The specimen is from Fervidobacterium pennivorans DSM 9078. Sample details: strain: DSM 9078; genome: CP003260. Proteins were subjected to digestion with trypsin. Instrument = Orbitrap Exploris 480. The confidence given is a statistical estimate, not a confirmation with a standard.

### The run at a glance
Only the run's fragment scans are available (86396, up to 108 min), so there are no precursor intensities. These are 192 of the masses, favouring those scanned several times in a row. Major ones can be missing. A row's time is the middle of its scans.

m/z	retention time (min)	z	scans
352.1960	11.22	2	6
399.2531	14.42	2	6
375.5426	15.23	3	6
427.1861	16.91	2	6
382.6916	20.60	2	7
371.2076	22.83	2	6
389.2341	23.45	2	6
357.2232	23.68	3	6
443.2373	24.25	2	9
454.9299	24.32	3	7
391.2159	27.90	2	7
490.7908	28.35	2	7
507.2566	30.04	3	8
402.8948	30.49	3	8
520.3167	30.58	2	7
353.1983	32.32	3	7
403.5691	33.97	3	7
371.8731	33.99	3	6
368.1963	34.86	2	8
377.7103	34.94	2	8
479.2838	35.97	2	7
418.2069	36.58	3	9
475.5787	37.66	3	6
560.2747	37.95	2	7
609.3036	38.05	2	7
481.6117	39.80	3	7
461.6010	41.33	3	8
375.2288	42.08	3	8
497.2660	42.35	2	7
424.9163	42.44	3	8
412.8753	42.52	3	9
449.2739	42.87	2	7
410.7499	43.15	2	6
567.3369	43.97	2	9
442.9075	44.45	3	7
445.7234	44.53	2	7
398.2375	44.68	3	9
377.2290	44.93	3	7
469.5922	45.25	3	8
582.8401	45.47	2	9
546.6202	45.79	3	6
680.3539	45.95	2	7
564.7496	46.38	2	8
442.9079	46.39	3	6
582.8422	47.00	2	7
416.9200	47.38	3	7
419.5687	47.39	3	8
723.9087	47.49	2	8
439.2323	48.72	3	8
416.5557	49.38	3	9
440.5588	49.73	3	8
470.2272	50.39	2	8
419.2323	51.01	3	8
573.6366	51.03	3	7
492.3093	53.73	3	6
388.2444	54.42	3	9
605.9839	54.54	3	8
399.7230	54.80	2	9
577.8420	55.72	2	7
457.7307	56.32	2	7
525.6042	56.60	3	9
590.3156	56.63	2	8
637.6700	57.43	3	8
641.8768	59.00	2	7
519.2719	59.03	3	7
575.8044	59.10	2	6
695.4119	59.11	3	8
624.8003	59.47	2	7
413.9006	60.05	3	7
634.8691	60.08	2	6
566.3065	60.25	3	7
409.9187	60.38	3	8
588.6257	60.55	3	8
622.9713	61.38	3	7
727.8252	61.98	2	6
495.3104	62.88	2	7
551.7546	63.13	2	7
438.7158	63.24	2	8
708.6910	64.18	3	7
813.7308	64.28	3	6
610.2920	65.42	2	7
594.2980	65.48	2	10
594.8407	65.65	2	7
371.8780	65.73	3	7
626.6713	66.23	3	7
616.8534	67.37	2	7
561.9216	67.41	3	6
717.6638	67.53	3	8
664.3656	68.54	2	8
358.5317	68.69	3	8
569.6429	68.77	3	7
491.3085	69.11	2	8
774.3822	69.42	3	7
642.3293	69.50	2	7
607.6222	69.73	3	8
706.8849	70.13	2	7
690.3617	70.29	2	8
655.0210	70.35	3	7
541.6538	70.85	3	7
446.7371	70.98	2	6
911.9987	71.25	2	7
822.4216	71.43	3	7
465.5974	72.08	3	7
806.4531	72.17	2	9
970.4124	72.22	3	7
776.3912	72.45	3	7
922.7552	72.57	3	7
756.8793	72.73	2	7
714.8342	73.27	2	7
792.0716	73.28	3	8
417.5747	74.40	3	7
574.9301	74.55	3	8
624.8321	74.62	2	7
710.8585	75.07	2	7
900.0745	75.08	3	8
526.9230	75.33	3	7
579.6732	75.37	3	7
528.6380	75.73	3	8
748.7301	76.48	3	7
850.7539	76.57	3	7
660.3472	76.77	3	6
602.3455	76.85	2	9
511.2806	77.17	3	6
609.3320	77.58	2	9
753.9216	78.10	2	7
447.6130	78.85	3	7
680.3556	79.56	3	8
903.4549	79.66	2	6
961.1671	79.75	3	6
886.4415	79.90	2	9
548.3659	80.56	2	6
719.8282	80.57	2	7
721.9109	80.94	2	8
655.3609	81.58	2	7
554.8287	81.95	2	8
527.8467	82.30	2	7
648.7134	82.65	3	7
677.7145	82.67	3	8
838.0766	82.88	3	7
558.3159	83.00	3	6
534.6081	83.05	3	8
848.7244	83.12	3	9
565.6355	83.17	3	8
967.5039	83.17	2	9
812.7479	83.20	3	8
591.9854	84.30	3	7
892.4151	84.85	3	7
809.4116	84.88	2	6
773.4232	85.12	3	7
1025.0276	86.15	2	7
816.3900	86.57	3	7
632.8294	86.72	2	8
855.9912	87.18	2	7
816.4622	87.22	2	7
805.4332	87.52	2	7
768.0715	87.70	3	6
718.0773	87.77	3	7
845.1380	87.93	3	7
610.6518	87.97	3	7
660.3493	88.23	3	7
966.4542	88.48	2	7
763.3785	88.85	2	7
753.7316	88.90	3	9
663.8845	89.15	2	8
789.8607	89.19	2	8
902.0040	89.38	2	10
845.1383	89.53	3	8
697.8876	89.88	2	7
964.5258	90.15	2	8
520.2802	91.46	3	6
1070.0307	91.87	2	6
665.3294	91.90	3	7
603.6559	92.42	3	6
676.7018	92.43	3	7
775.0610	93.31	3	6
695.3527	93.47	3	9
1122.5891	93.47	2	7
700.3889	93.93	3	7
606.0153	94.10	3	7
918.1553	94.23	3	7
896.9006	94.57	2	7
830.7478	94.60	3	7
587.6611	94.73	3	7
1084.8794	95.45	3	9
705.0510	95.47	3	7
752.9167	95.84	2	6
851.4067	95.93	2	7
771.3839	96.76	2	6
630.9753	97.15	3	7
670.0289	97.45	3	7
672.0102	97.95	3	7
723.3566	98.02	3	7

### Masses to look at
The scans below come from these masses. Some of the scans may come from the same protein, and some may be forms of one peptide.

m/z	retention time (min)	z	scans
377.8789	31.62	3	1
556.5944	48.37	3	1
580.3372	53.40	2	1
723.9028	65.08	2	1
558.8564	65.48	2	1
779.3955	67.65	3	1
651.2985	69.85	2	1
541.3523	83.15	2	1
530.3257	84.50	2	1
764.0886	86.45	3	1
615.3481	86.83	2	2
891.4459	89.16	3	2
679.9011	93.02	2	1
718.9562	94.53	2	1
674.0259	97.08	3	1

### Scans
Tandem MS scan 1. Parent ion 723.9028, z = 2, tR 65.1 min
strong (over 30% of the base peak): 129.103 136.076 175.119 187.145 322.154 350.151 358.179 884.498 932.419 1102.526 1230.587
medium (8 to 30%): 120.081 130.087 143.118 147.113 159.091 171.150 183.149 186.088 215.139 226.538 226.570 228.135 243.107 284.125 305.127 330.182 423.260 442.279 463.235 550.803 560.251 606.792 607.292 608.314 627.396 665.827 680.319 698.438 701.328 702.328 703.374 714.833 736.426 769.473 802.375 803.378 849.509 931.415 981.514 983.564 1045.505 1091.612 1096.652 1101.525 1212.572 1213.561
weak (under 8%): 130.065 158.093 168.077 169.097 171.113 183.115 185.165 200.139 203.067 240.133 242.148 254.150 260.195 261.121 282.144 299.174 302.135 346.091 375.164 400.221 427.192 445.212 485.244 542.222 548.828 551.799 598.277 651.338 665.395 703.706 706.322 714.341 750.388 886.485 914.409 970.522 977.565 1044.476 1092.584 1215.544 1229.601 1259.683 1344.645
Sequence: LNQNQIAIEYLK (probable, 90%)
From: DNA primase (dnaG, H9U9R6)
Fragment matches: 129.103 is y1-H2O; 130.087 is y1-NH3; 136.076 is immonium Y; 147.113 is y1; 200.139 is a2; 228.135 is b2; 260.195 is y2; 423.260 is y3; 665.395 is y5; 736.426 is y6; 849.509 is y7; 977.565 is y8; 1091.612 is y9
Probable co-eluting peptide: WYLVDAAGKPLGR, charge 2, m/z 723.40; its peaks: 175.119 is y1; 350.151 is b2; 442.279 is y4; 463.235 is b3; 627.396 is y6; 769.473 is y8; 884.498 is y9; 983.564 is y10; 1096.652 is y11

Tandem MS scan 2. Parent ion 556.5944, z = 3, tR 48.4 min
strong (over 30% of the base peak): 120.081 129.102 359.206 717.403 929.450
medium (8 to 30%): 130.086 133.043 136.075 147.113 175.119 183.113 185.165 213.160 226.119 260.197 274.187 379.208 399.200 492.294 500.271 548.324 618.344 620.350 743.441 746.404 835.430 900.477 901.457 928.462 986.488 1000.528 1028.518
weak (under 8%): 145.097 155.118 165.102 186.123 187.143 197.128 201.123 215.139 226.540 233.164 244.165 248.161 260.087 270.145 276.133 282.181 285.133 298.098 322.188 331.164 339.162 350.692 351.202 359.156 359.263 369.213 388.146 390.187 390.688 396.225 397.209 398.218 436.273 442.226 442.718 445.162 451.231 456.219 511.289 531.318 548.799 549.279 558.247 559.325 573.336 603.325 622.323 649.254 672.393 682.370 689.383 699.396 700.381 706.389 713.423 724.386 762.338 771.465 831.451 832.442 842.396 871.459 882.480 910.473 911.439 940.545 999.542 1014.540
Sequence: IFHC[Carbamidomethyl]FGC[Carbamidomethyl]GASGDVIK (confident, 99%)
From: DNA primase (dnaG, H9U9R6)
Fragment matches: 120.081 is immonium F; 129.102 is y1-H2O; 130.086 is y1-NH3; 133.043 is immonium C(cam); 147.113 is y1; 233.164 is a2; 260.197 is y2; 359.263 is y3; 398.218 is b3; 531.318 is y5; 558.247 is b4; 618.344 is y6; 689.383 is y7; 746.404 is y8; 762.338 is b6

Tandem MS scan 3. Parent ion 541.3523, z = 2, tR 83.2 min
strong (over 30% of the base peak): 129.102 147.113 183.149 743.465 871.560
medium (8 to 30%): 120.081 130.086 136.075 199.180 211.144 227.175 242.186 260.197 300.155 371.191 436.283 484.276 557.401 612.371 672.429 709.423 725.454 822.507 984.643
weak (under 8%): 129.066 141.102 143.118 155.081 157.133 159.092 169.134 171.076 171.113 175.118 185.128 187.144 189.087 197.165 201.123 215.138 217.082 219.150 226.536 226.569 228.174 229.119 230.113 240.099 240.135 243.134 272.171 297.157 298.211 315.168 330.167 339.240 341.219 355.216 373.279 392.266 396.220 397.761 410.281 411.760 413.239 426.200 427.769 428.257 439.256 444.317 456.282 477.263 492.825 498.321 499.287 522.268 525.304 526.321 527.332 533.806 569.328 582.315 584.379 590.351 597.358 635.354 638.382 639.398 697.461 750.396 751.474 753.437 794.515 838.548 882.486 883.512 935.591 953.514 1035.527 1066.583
Sequence: PLKADIALIK (confident, 99%)
From: 3-oxoacid CoA-transferase, A subunit (Ferpe_0536, H9UAY1)
Fragment matches: 129.102 is y1-H2O; 130.086 is y1-NH3; 147.113 is y1; 157.133 is IA-CO internal; 183.149 is a2; 185.128 is IA internal; 199.180 is LI-CO internal; 201.123 is DI-CO internal; 211.144 is b2; 227.175 is LI internal; 229.119 is DI internal; 242.186 is y2-H2O; 260.197 is y2; 298.211 is IAL internal; 300.155 is ADI internal; 315.168 is KAD internal; 339.240 is b3; 355.216 is b7(2+); 371.191 is ADIA internal; 373.279 is y3; 392.266 is b4-H2O; 411.760 is b8(2+); 413.239 is DIAL internal; 427.769 is y8-NH3(2+); 436.283 is y8(2+); 444.317 is y4; 492.825 is y9(2+); 525.304 is b5; 557.401 is y5; 638.382 is b6; 672.429 is y6; 709.423 is b7; 725.454 is y7-H2O; 743.465 is y7; 794.515 is a8; 822.507 is b8; 871.560 is y8; 935.591 is b9; 984.643 is y9

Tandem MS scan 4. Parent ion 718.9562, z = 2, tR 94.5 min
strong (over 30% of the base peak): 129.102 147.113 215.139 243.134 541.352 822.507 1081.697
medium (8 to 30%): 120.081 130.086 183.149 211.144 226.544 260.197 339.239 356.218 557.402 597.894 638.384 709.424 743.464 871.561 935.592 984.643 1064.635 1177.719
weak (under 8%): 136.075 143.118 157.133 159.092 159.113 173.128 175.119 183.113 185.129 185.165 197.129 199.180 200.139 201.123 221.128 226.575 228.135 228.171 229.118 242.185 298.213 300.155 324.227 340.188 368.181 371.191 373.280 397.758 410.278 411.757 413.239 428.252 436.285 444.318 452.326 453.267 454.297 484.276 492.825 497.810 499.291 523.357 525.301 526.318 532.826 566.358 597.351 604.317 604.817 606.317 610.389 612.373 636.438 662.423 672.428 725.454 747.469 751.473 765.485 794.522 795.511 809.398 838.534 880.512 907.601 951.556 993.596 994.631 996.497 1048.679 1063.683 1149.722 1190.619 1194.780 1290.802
Relative to scan 3, the neutral mass is about 355.21 Da heavier. Recurring here: that scan's y4, y5, y6, y7, y8, y8(2+), y9 and y9(2+). Shifted by that mass, divided by the ion's charge: that scan's b2 to 566.358 (b5 here), b5 to 880.512 (b8 here), b6 to 993.596 (b9 here), b7 to 1064.635 (b10 here), b7(2+) to 532.826 (b10(2+) here).
Sequence: LELPLKADIALIK (confident, 99%)
From: 3-oxoacid CoA-transferase, A subunit (Ferpe_0536, H9UAY1)
Fragment matches: 129.102 is y1-H2O; 130.086 is y1-NH3; 147.113 is y1; 157.133 is IA-CO internal; 183.149 is LP-CO internal; 185.129 is IA internal; 200.139 is KA internal; 201.123 is DI-CO internal; 211.144 is LP internal; 215.139 is a2; 229.118 is DI internal; 242.185 is y2-H2O; 243.134 is b2; 260.197 is y2; 298.213 is IAL internal; 300.155 is ADI internal; 324.227 is LPL internal; 339.239 is PLK internal; 340.188 is ELP internal; 356.218 is b3; 371.191 is ADIA internal; 373.280 is y3; 410.278 is PLKA internal; 413.239 is DIAL internal; 428.252 is LKAD internal; 436.285 is y8(2+); 444.318 is y4; 452.326 is LPLK internal; 453.267 is b4; 492.825 is y9(2+); 525.301 is PLKAD internal; 532.826 is b10(2+); 541.352 is y10(2+); 557.402 is y5; 566.358 is b5; 597.894 is y11(2+); 638.384 is PLKADI internal; 672.428 is y6; 725.454 is y7-H2O; 743.464 is y7; 747.469 is b7-H2O; 765.485 is b7; 871.561 is y8; 880.512 is b8; 984.643 is y9; 993.596 is b9; 1063.683 is y10-H2O; 1064.635 is b10; 1081.697 is y10; 1149.722 is a11; 1177.719 is b11; 1194.780 is y11; 1290.802 is b12

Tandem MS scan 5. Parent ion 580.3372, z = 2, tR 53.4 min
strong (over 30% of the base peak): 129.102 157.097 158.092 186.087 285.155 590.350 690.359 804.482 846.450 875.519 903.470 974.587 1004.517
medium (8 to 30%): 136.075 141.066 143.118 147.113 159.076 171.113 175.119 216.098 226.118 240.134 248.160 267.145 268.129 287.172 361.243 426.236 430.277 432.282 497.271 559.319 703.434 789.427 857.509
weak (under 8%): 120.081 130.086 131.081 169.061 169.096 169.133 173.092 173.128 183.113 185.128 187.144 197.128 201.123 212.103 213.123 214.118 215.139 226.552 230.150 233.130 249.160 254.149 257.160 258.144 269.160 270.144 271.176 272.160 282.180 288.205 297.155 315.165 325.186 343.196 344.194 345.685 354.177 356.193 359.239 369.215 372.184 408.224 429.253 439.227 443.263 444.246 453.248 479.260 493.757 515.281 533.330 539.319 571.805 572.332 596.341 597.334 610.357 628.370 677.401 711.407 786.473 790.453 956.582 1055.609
Sequence: NAVATLGTALTK (confident, 99%)
From: DNA primase (dnaG, H9U9R6)
Fragment matches: 129.102 is y1-H2O; 130.086 is y1-NH3; 131.081 is GT-CO internal; 141.066 is GT-H2O internal; 143.118 is AV-CO internal; 147.113 is y1; 158.092 is a2; 159.076 is GT internal; 169.061 is b2-NH3; 171.113 is AV internal; 173.092 is AT internal; 185.128 is AL internal; 186.087 is b2; 187.144 is TL-CO internal; 197.128 is TL-H2O internal; 215.139 is TL internal; 230.150 is y2-H2O; 248.160 is y2; 254.149 is VAT-H2O internal; 257.160 is a3; 267.145 is b3-H2O; 268.129 is b3-NH3; 272.160 is VAT internal; 285.155 is b3; 343.196 is AVAT internal; 356.193 is b4; 361.243 is y3; 429.253 is y9-H2O(2+); 432.282 is y4; 439.227 is b5-H2O; 533.330 is y5; 590.350 is y6; 703.434 is y7; 786.473 is y8-H2O; 804.482 is y8; 857.509 is y9-H2O; 875.519 is y9; 956.582 is y10-H2O; 974.587 is y10

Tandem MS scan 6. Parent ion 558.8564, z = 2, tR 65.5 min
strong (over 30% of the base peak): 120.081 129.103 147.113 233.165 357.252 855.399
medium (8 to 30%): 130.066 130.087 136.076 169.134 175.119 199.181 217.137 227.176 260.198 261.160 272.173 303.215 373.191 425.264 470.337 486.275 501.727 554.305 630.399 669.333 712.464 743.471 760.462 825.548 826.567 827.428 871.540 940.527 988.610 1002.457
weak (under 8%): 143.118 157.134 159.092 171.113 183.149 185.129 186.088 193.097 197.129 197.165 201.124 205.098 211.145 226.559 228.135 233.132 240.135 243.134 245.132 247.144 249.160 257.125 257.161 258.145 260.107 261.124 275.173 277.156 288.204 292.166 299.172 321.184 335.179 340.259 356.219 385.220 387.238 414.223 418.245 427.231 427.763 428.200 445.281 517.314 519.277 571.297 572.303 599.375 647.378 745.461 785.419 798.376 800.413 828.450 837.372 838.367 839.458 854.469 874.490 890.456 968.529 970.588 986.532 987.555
Sequence: KYLLELPLK (confident, 99%)
From: 3-oxoacid CoA-transferase, A subunit (Ferpe_0536, H9UAY1)
Fragment matches: 129.103 is y1-H2O; 130.087 is y1-NH3; 136.076 is immonium Y; 147.113 is y1; 260.198 is y2; 292.166 is b2; 357.252 is y3; 387.238 is b3-H2O; 470.337 is y4; 599.375 is y5; 647.378 is b5; 712.464 is y6; 760.462 is b6; 825.548 is y7; 988.610 is y8

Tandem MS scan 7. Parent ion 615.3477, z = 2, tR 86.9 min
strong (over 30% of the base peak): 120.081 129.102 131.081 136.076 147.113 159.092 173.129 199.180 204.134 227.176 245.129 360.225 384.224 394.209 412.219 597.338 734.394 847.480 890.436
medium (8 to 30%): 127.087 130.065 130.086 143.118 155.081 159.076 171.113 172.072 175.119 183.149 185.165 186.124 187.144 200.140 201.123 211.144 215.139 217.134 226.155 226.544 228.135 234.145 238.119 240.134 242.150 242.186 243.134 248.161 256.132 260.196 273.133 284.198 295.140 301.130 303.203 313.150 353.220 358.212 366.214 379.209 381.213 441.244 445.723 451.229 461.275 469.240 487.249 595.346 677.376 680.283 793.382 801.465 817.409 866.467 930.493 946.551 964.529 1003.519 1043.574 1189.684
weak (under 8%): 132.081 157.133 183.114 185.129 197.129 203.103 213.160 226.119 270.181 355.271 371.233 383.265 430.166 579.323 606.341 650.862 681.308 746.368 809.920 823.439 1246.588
Sequence: LIIPIADDFGR (confident, 98%)
From: DNA primase (dnaG, H9U9R6)
Fragment matches: 120.081 is immonium F; 175.119 is y1; 199.180 is a2; 227.176 is b2; 379.209 is y3; 445.723 is y8(2+); 606.341 is prec-H2O(2+); 793.382 is y7; 890.436 is y8; 1003.519 is y9
Probable co-eluting peptide: LGIVIGAGNLFR, charge 2, m/z 615.37; its peaks: 171.113 is b2; 284.198 is b3; 383.265 is b4; 677.376 is y6; 734.394 is y7; 847.480 is y8; 946.551 is y9

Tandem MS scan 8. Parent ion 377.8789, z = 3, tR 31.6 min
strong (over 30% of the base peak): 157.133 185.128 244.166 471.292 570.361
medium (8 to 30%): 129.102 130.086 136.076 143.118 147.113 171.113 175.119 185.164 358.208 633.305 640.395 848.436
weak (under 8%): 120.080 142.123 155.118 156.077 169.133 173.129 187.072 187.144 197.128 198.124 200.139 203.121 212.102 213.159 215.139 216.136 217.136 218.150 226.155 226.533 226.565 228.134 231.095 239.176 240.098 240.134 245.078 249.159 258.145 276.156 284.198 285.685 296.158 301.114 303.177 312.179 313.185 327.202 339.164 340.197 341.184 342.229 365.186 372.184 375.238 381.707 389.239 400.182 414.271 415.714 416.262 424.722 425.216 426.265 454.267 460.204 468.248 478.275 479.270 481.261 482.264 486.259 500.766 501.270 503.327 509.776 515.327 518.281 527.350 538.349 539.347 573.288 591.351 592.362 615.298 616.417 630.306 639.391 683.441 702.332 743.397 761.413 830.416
Sequence: LGLSKDELEK (confident, 99%)
From: DNA primase (dnaG, H9U9R6)
Fragment matches: 129.102 is y1-H2O; 130.086 is y1-NH3; 143.118 is a2; 147.113 is y1; 171.113 is b2; 258.145 is y2-H2O; 276.156 is y2; 284.198 is b3; 389.239 is y3; 415.714 is y7-H2O(2+); 424.722 is y7(2+); 481.261 is y8(2+); 500.766 is y9-H2O(2+); 501.270 is y9-NH3(2+); 509.776 is y9(2+); 518.281 is y4; 615.298 is y5-H2O; 633.305 is y5; 743.397 is b7; 761.413 is y6; 830.416 is y7-H2O; 848.436 is y7
Probable co-eluting peptide: ALVLNPK, charge 2, m/z 377.74; its peaks: 185.128 is b2; 244.166 is y2; 358.208 is y3; 471.292 is y4; 570.361 is y5; 683.441 is y6

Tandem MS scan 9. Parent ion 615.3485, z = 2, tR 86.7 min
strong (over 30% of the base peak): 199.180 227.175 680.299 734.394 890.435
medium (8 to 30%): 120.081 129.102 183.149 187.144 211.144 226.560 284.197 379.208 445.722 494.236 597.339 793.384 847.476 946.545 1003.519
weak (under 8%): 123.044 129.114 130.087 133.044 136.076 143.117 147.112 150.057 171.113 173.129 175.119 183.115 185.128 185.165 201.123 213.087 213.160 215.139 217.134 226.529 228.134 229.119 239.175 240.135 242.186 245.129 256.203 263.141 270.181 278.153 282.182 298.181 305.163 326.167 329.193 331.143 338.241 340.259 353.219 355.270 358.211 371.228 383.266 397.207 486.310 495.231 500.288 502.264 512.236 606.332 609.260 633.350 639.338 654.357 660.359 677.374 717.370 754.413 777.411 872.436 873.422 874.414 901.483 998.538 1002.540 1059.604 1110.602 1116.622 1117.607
Same precursor as scan 7 and at about the same time. Shared peaks include that scan's b2, y1, y3, y7, y8, y8(2+) and y9.
Sequence: LIIPIADDFGR (confident, 99%)
From: DNA primase (dnaG, H9U9R6)
Fragment matches: 120.081 is immonium F; 129.114 is immonium R; 175.119 is y1; 183.149 is IP-CO internal; 185.128 is IA internal; 199.180 is a2; 211.144 is IP internal; 227.175 is b2; 282.182 is PIA internal; 340.259 is b3; 379.208 is y3; 397.207 is PIAD internal; 445.722 is y8(2+); 494.236 is y4; 502.264 is y9(2+); 512.236 is PIADD internal; 609.260 is y5; 680.299 is y6; 793.384 is y7; 890.435 is y8; 1003.519 is y9
Probable co-eluting peptide: LGIVIGAGNLFR, charge 2, m/z 615.37; its peaks: 171.113 is b2; 284.197 is b3; 383.266 is b4; 606.332 is y5; 677.374 is y6; 734.394 is y7; 847.476 is y8; 946.545 is y9

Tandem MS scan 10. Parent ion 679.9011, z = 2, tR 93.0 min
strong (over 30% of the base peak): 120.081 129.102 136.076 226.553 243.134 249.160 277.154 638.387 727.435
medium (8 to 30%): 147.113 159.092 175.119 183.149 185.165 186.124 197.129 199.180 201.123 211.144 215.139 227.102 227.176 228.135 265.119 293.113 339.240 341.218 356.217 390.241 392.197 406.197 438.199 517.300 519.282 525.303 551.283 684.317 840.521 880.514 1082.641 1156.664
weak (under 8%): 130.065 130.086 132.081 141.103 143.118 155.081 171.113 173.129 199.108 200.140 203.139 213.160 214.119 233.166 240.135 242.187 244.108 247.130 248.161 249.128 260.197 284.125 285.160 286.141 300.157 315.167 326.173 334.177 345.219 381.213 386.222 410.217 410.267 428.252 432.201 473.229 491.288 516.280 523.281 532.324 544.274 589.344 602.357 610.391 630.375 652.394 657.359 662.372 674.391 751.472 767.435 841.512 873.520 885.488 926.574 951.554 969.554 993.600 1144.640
Sequence: YLLELPLKADIA (confident, 99%)
From: 3-oxoacid CoA-transferase, A subunit (Ferpe_0536, H9UAY1)
Fragment matches: 136.076 is immonium Y; 203.139 is y2; 249.160 is a2; 277.154 is b2; 300.157 is y3-H2O; 315.167 is KAD internal; 339.240 is PLK internal; 356.217 is LLE internal; 390.241 is b3; 428.252 is LKAD internal; 491.288 is a4; 517.300 is y5; 519.282 is b4; 525.303 is PLKAD internal; 630.375 is y6; 638.387 is PLKADI internal; 727.435 is y7; 840.521 is y8; 951.554 is y9-H2O; 969.554 is y9; 1082.641 is y10; 1156.664 is b10

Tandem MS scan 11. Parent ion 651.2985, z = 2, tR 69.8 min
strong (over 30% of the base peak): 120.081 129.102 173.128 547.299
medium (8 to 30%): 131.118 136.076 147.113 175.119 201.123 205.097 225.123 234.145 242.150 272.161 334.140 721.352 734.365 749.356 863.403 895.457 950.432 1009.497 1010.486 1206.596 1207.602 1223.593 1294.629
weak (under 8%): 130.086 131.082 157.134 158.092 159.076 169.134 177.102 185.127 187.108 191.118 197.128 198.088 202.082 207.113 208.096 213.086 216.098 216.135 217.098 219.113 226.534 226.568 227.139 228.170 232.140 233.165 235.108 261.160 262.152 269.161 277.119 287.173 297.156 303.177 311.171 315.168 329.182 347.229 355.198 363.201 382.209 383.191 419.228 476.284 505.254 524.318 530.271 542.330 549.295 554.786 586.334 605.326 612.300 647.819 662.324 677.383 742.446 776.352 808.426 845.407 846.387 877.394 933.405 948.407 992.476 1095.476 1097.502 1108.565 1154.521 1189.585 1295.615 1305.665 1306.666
Sequence: FGFSNSDPFAGR (confident, 99%)
From: DNA primase (dnaG, H9U9R6)
Fragment matches: 120.081 is immonium F; 158.092 is y1-NH3; 175.119 is y1; 177.102 is a2; 205.097 is b2; 232.140 is y2; 303.177 is y3; 530.271 is y5-NH3; 547.299 is y5; 662.324 is y6; 749.356 is y7; 863.403 is y8; 933.405 is y9-NH3; 950.432 is y9; 1097.502 is y10; 1154.521 is y11
Probable co-eluting peptide: LQSAIFADVNSMKSDISK, charge 3, m/z 652.00; its peaks: 147.113 is y1; 234.145 is y2; 242.150 is b2; 329.182 is b3; 347.229 is y3; 677.383 is y6; 808.426 is y7; 895.457 is y8; 1009.497 is y9; 1108.565 is y10; 1223.593 is y11; 1294.629 is y12

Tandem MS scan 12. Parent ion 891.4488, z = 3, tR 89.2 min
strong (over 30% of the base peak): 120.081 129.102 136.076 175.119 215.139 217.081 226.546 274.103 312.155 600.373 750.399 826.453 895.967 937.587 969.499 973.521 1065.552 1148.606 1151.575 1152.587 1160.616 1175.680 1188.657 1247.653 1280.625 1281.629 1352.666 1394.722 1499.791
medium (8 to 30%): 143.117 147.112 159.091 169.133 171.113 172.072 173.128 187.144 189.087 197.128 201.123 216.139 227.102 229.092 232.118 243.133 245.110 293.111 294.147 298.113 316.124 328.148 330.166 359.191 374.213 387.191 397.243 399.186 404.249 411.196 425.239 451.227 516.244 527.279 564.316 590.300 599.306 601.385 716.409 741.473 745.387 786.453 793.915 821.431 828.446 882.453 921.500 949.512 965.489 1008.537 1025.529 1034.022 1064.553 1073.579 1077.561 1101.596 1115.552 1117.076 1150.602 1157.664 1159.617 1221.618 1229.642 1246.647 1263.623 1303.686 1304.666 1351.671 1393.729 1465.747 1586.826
Sequence: EISLYEFGFSPVDSKFPQQVAQR (confident, 99%)
From: DNA primase (dnaG, H9U9R6)
Fragment matches: 120.081 is immonium F; 136.076 is immonium Y; 175.119 is y1; 215.139 is a2; 243.133 is b2; 312.155 is b3-H2O; 330.166 is b3; 374.213 is y3; 399.186 is SPVD internal; 425.239 is b4-H2O; 527.279 is PVDSK internal; 750.399 is y13(2+); 793.915 is y14(2+); 826.453 is y7; 895.967 is y16(2+); 969.499 is y17(2+); 973.521 is y8; 1034.022 is y18(2+); 1101.596 is y9; 1115.552 is y19(2+); 1188.657 is y10; 1263.623 is y22-NH3(2+); 1303.686 is y11; 1351.671 is b12-H2O; 1499.791 is y13; 1586.826 is y14
Probable co-eluting peptide: NGGSLAESGSVAWIFER, charge 2, m/z 890.44; its peaks: 172.072 is b2; 229.092 is b3; 316.124 is b4; 451.227 is y3; 564.316 is y4; 821.431 is y6; 1064.553 is y9; 1280.625 is y11

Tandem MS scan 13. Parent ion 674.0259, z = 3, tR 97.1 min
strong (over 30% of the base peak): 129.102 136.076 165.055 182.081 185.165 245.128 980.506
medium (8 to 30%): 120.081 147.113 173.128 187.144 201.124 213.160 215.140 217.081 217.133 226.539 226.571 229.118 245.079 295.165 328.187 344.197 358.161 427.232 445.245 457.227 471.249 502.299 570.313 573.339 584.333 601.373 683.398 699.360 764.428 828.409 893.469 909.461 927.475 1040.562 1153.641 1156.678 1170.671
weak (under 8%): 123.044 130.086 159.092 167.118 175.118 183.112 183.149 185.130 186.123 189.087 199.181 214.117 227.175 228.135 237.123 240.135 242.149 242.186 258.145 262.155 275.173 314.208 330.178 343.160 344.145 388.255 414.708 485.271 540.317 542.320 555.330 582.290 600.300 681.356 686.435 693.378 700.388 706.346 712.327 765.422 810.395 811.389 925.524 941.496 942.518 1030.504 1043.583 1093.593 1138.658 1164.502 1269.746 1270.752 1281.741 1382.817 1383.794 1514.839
Sequence: EKNDIVEVISEYVNLQK (confident, 99%)
From: DNA primase (dnaG, H9U9R6)
Fragment matches: 129.102 is y1-H2O; 130.086 is y1-NH3; 136.076 is immonium Y; 147.113 is y1; 240.135 is b2-H2O; 258.145 is b2; 275.173 is y2; 328.187 is DIV internal; 343.160 is NDI internal; 344.197 is a3; 388.255 is y3; 414.708 is b7(2+); 457.227 is DIVE internal; 485.271 is y4-NH3; 502.299 is y4; 582.290 is b5-H2O; 584.333 is y5-NH3; 600.300 is b5; 601.373 is y5; 681.356 is b6-H2O; 699.360 is b6; 764.428 is y6; 810.395 is b7-H2O; 811.389 is b7-NH3; 828.409 is b7; 893.469 is y7; 909.461 is b8-H2O; 927.475 is b8; 980.506 is y8; 1040.562 is b9; 1093.593 is y9

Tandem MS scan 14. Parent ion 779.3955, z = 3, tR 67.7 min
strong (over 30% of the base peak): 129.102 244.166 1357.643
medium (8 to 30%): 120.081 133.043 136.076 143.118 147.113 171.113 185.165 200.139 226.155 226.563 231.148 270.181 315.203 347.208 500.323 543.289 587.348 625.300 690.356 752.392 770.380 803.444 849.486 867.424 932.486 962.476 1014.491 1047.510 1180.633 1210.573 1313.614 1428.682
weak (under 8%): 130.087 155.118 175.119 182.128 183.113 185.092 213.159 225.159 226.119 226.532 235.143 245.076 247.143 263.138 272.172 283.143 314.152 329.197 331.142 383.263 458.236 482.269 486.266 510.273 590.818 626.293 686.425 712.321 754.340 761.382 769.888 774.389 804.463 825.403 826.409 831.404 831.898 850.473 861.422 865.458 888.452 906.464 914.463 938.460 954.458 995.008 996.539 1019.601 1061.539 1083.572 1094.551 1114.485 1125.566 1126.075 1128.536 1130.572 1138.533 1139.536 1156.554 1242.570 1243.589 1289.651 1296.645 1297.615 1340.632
Sequence: GLC[Carbamidomethyl]PFHLETTPSFYVSPQKK (confident, 99%)
From: DNA primase (dnaG, H9U9R6)
Fragment matches: 120.081 is immonium F; 129.102 is y1-H2O; 130.087 is y1-NH3; 133.043 is immonium C(cam); 136.076 is immonium Y; 143.118 is a2; 147.113 is y1; 171.113 is b2; 331.142 is b3; 500.323 is y4; 587.348 is y5; 590.818 is y10(2+); 686.425 is y6; 712.321 is b6; 825.403 is b7; 849.486 is y7; 954.458 is b8; 995.008 is y17-NH3(2+); 996.539 is y8; 1083.572 is y9; 1138.533 is b10-H2O; 1139.536 is b10-H2O+i; 1156.554 is b10; 1180.633 is y10; 1340.632 is b12

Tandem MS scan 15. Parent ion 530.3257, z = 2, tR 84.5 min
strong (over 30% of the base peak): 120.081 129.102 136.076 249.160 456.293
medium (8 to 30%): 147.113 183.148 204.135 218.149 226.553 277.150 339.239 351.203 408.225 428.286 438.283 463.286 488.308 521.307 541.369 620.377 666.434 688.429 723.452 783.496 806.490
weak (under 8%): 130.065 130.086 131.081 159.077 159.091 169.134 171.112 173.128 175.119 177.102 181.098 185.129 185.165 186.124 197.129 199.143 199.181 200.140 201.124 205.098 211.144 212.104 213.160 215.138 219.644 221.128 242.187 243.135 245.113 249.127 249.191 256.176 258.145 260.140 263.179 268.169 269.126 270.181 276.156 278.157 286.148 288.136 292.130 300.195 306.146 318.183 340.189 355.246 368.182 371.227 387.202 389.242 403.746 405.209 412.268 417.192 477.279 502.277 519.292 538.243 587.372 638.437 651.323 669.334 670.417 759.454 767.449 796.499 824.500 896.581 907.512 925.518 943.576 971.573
Relative to scan 10, this peptide measures about 299.15 Da lighter. Shared peaks include that scan's b2. Moved by the same mass: scan 10's y5 to 218.149 (y2 here), y7 to 428.286 (y4 here), y8 to 541.369 (y5 here), y9 to 670.417 (y6 here), y10 to 783.496 (y7 here).
Sequence: YLLELPLKA (probable, 90%)
From: 3-oxoacid CoA-transferase, A subunit (Ferpe_0536, H9UAY1)
Fragment matches: 136.076 is immonium Y; 200.140 is y2-H2O; 201.124 is y2-NH3; 218.149 is y2; 249.160 is a2; 277.150 is b2; 339.239 is PLK internal; 340.189 is ELP internal; 428.286 is y4; 541.369 is y5; 670.417 is y6; 783.496 is y7; 824.500 is b7-H2O; 896.581 is y8

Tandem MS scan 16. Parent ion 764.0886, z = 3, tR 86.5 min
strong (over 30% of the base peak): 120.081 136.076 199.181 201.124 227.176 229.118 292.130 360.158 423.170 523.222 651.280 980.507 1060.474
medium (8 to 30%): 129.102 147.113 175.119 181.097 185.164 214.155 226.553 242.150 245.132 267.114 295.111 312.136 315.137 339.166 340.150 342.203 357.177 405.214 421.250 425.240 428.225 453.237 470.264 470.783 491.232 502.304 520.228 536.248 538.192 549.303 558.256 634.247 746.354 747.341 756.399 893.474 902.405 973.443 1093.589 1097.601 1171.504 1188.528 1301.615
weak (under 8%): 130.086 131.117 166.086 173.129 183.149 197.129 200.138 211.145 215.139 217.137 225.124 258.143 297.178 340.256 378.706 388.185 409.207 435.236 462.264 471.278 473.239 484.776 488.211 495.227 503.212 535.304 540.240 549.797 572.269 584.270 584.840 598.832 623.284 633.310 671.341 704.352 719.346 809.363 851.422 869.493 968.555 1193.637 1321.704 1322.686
Sequence: IREKNDIVEVISEYVNLQK via the M+1 peak (probable, 90%)
From: DNA primase (dnaG, H9U9R6)
Fragment matches: 129.102 is y1-H2O; 130.086 is y1-NH3; 136.076 is immonium Y; 147.113 is y1; 258.143 is y2-NH3; 378.706 is b6(2+); 484.776 is b8(2+); 502.304 is y4; 549.303 is b9(2+); 598.832 is b10(2+); 756.399 is b6; 869.493 is b7; 893.474 is y7; 968.555 is b8; 980.507 is y8; 1093.589 is y9; 1097.601 is b9; 1321.704 is y11

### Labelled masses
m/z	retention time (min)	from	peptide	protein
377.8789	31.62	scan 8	LGLSKDELEK	dnaG
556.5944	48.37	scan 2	IFHC[Carbamidomethyl]FGC[Carbamidomethyl]GASGDVIK	dnaG
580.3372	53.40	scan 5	NAVATLGTALTK	dnaG
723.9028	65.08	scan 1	LNQNQIAIEYLK	dnaG
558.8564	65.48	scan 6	KYLLELPLK	3-oxoacid CoA-transferase, A subunit (H9UAY1)
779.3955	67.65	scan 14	GLC[Carbamidomethyl]PFHLETTPSFYVSPQKK	dnaG
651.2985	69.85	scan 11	FGFSNSDPFAGR	dnaG
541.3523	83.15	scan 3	PLKADIALIK	3-oxoacid CoA-transferase, A subunit (H9UAY1)
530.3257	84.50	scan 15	YLLELPLKA	3-oxoacid CoA-transferase, A subunit (H9UAY1)
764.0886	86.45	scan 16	IREKNDIVEVISEYVNLQK via the M+1 peak	dnaG
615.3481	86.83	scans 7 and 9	LIIPIADDFGR	dnaG
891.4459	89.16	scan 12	EISLYEFGFSPVDSKFPQQVAQR	dnaG
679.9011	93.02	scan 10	YLLELPLKADIA	3-oxoacid CoA-transferase, A subunit (H9UAY1)
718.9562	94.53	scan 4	LELPLKADIALIK	3-oxoacid CoA-transferase, A subunit (H9UAY1)
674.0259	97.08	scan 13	EKNDIVEVISEYVNLQK	dnaG

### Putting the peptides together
- Scans 1, 2, 5, 7, 8, 9, 11, 12, 13, 14 and 16: 10 peptides of DNA primase (dnaG, H9U9R6). These scans cover residues 10-28, 35-69, 121-132, 140-195 and 261-272 of its 572 residues.
- Scans 3, 4, 6, 10 and 15: 5 peptides of 3-oxoacid CoA-transferase, A subunit (Ferpe_0536, H9UAY1). These scans cover residues 138-153 of its 218 residues.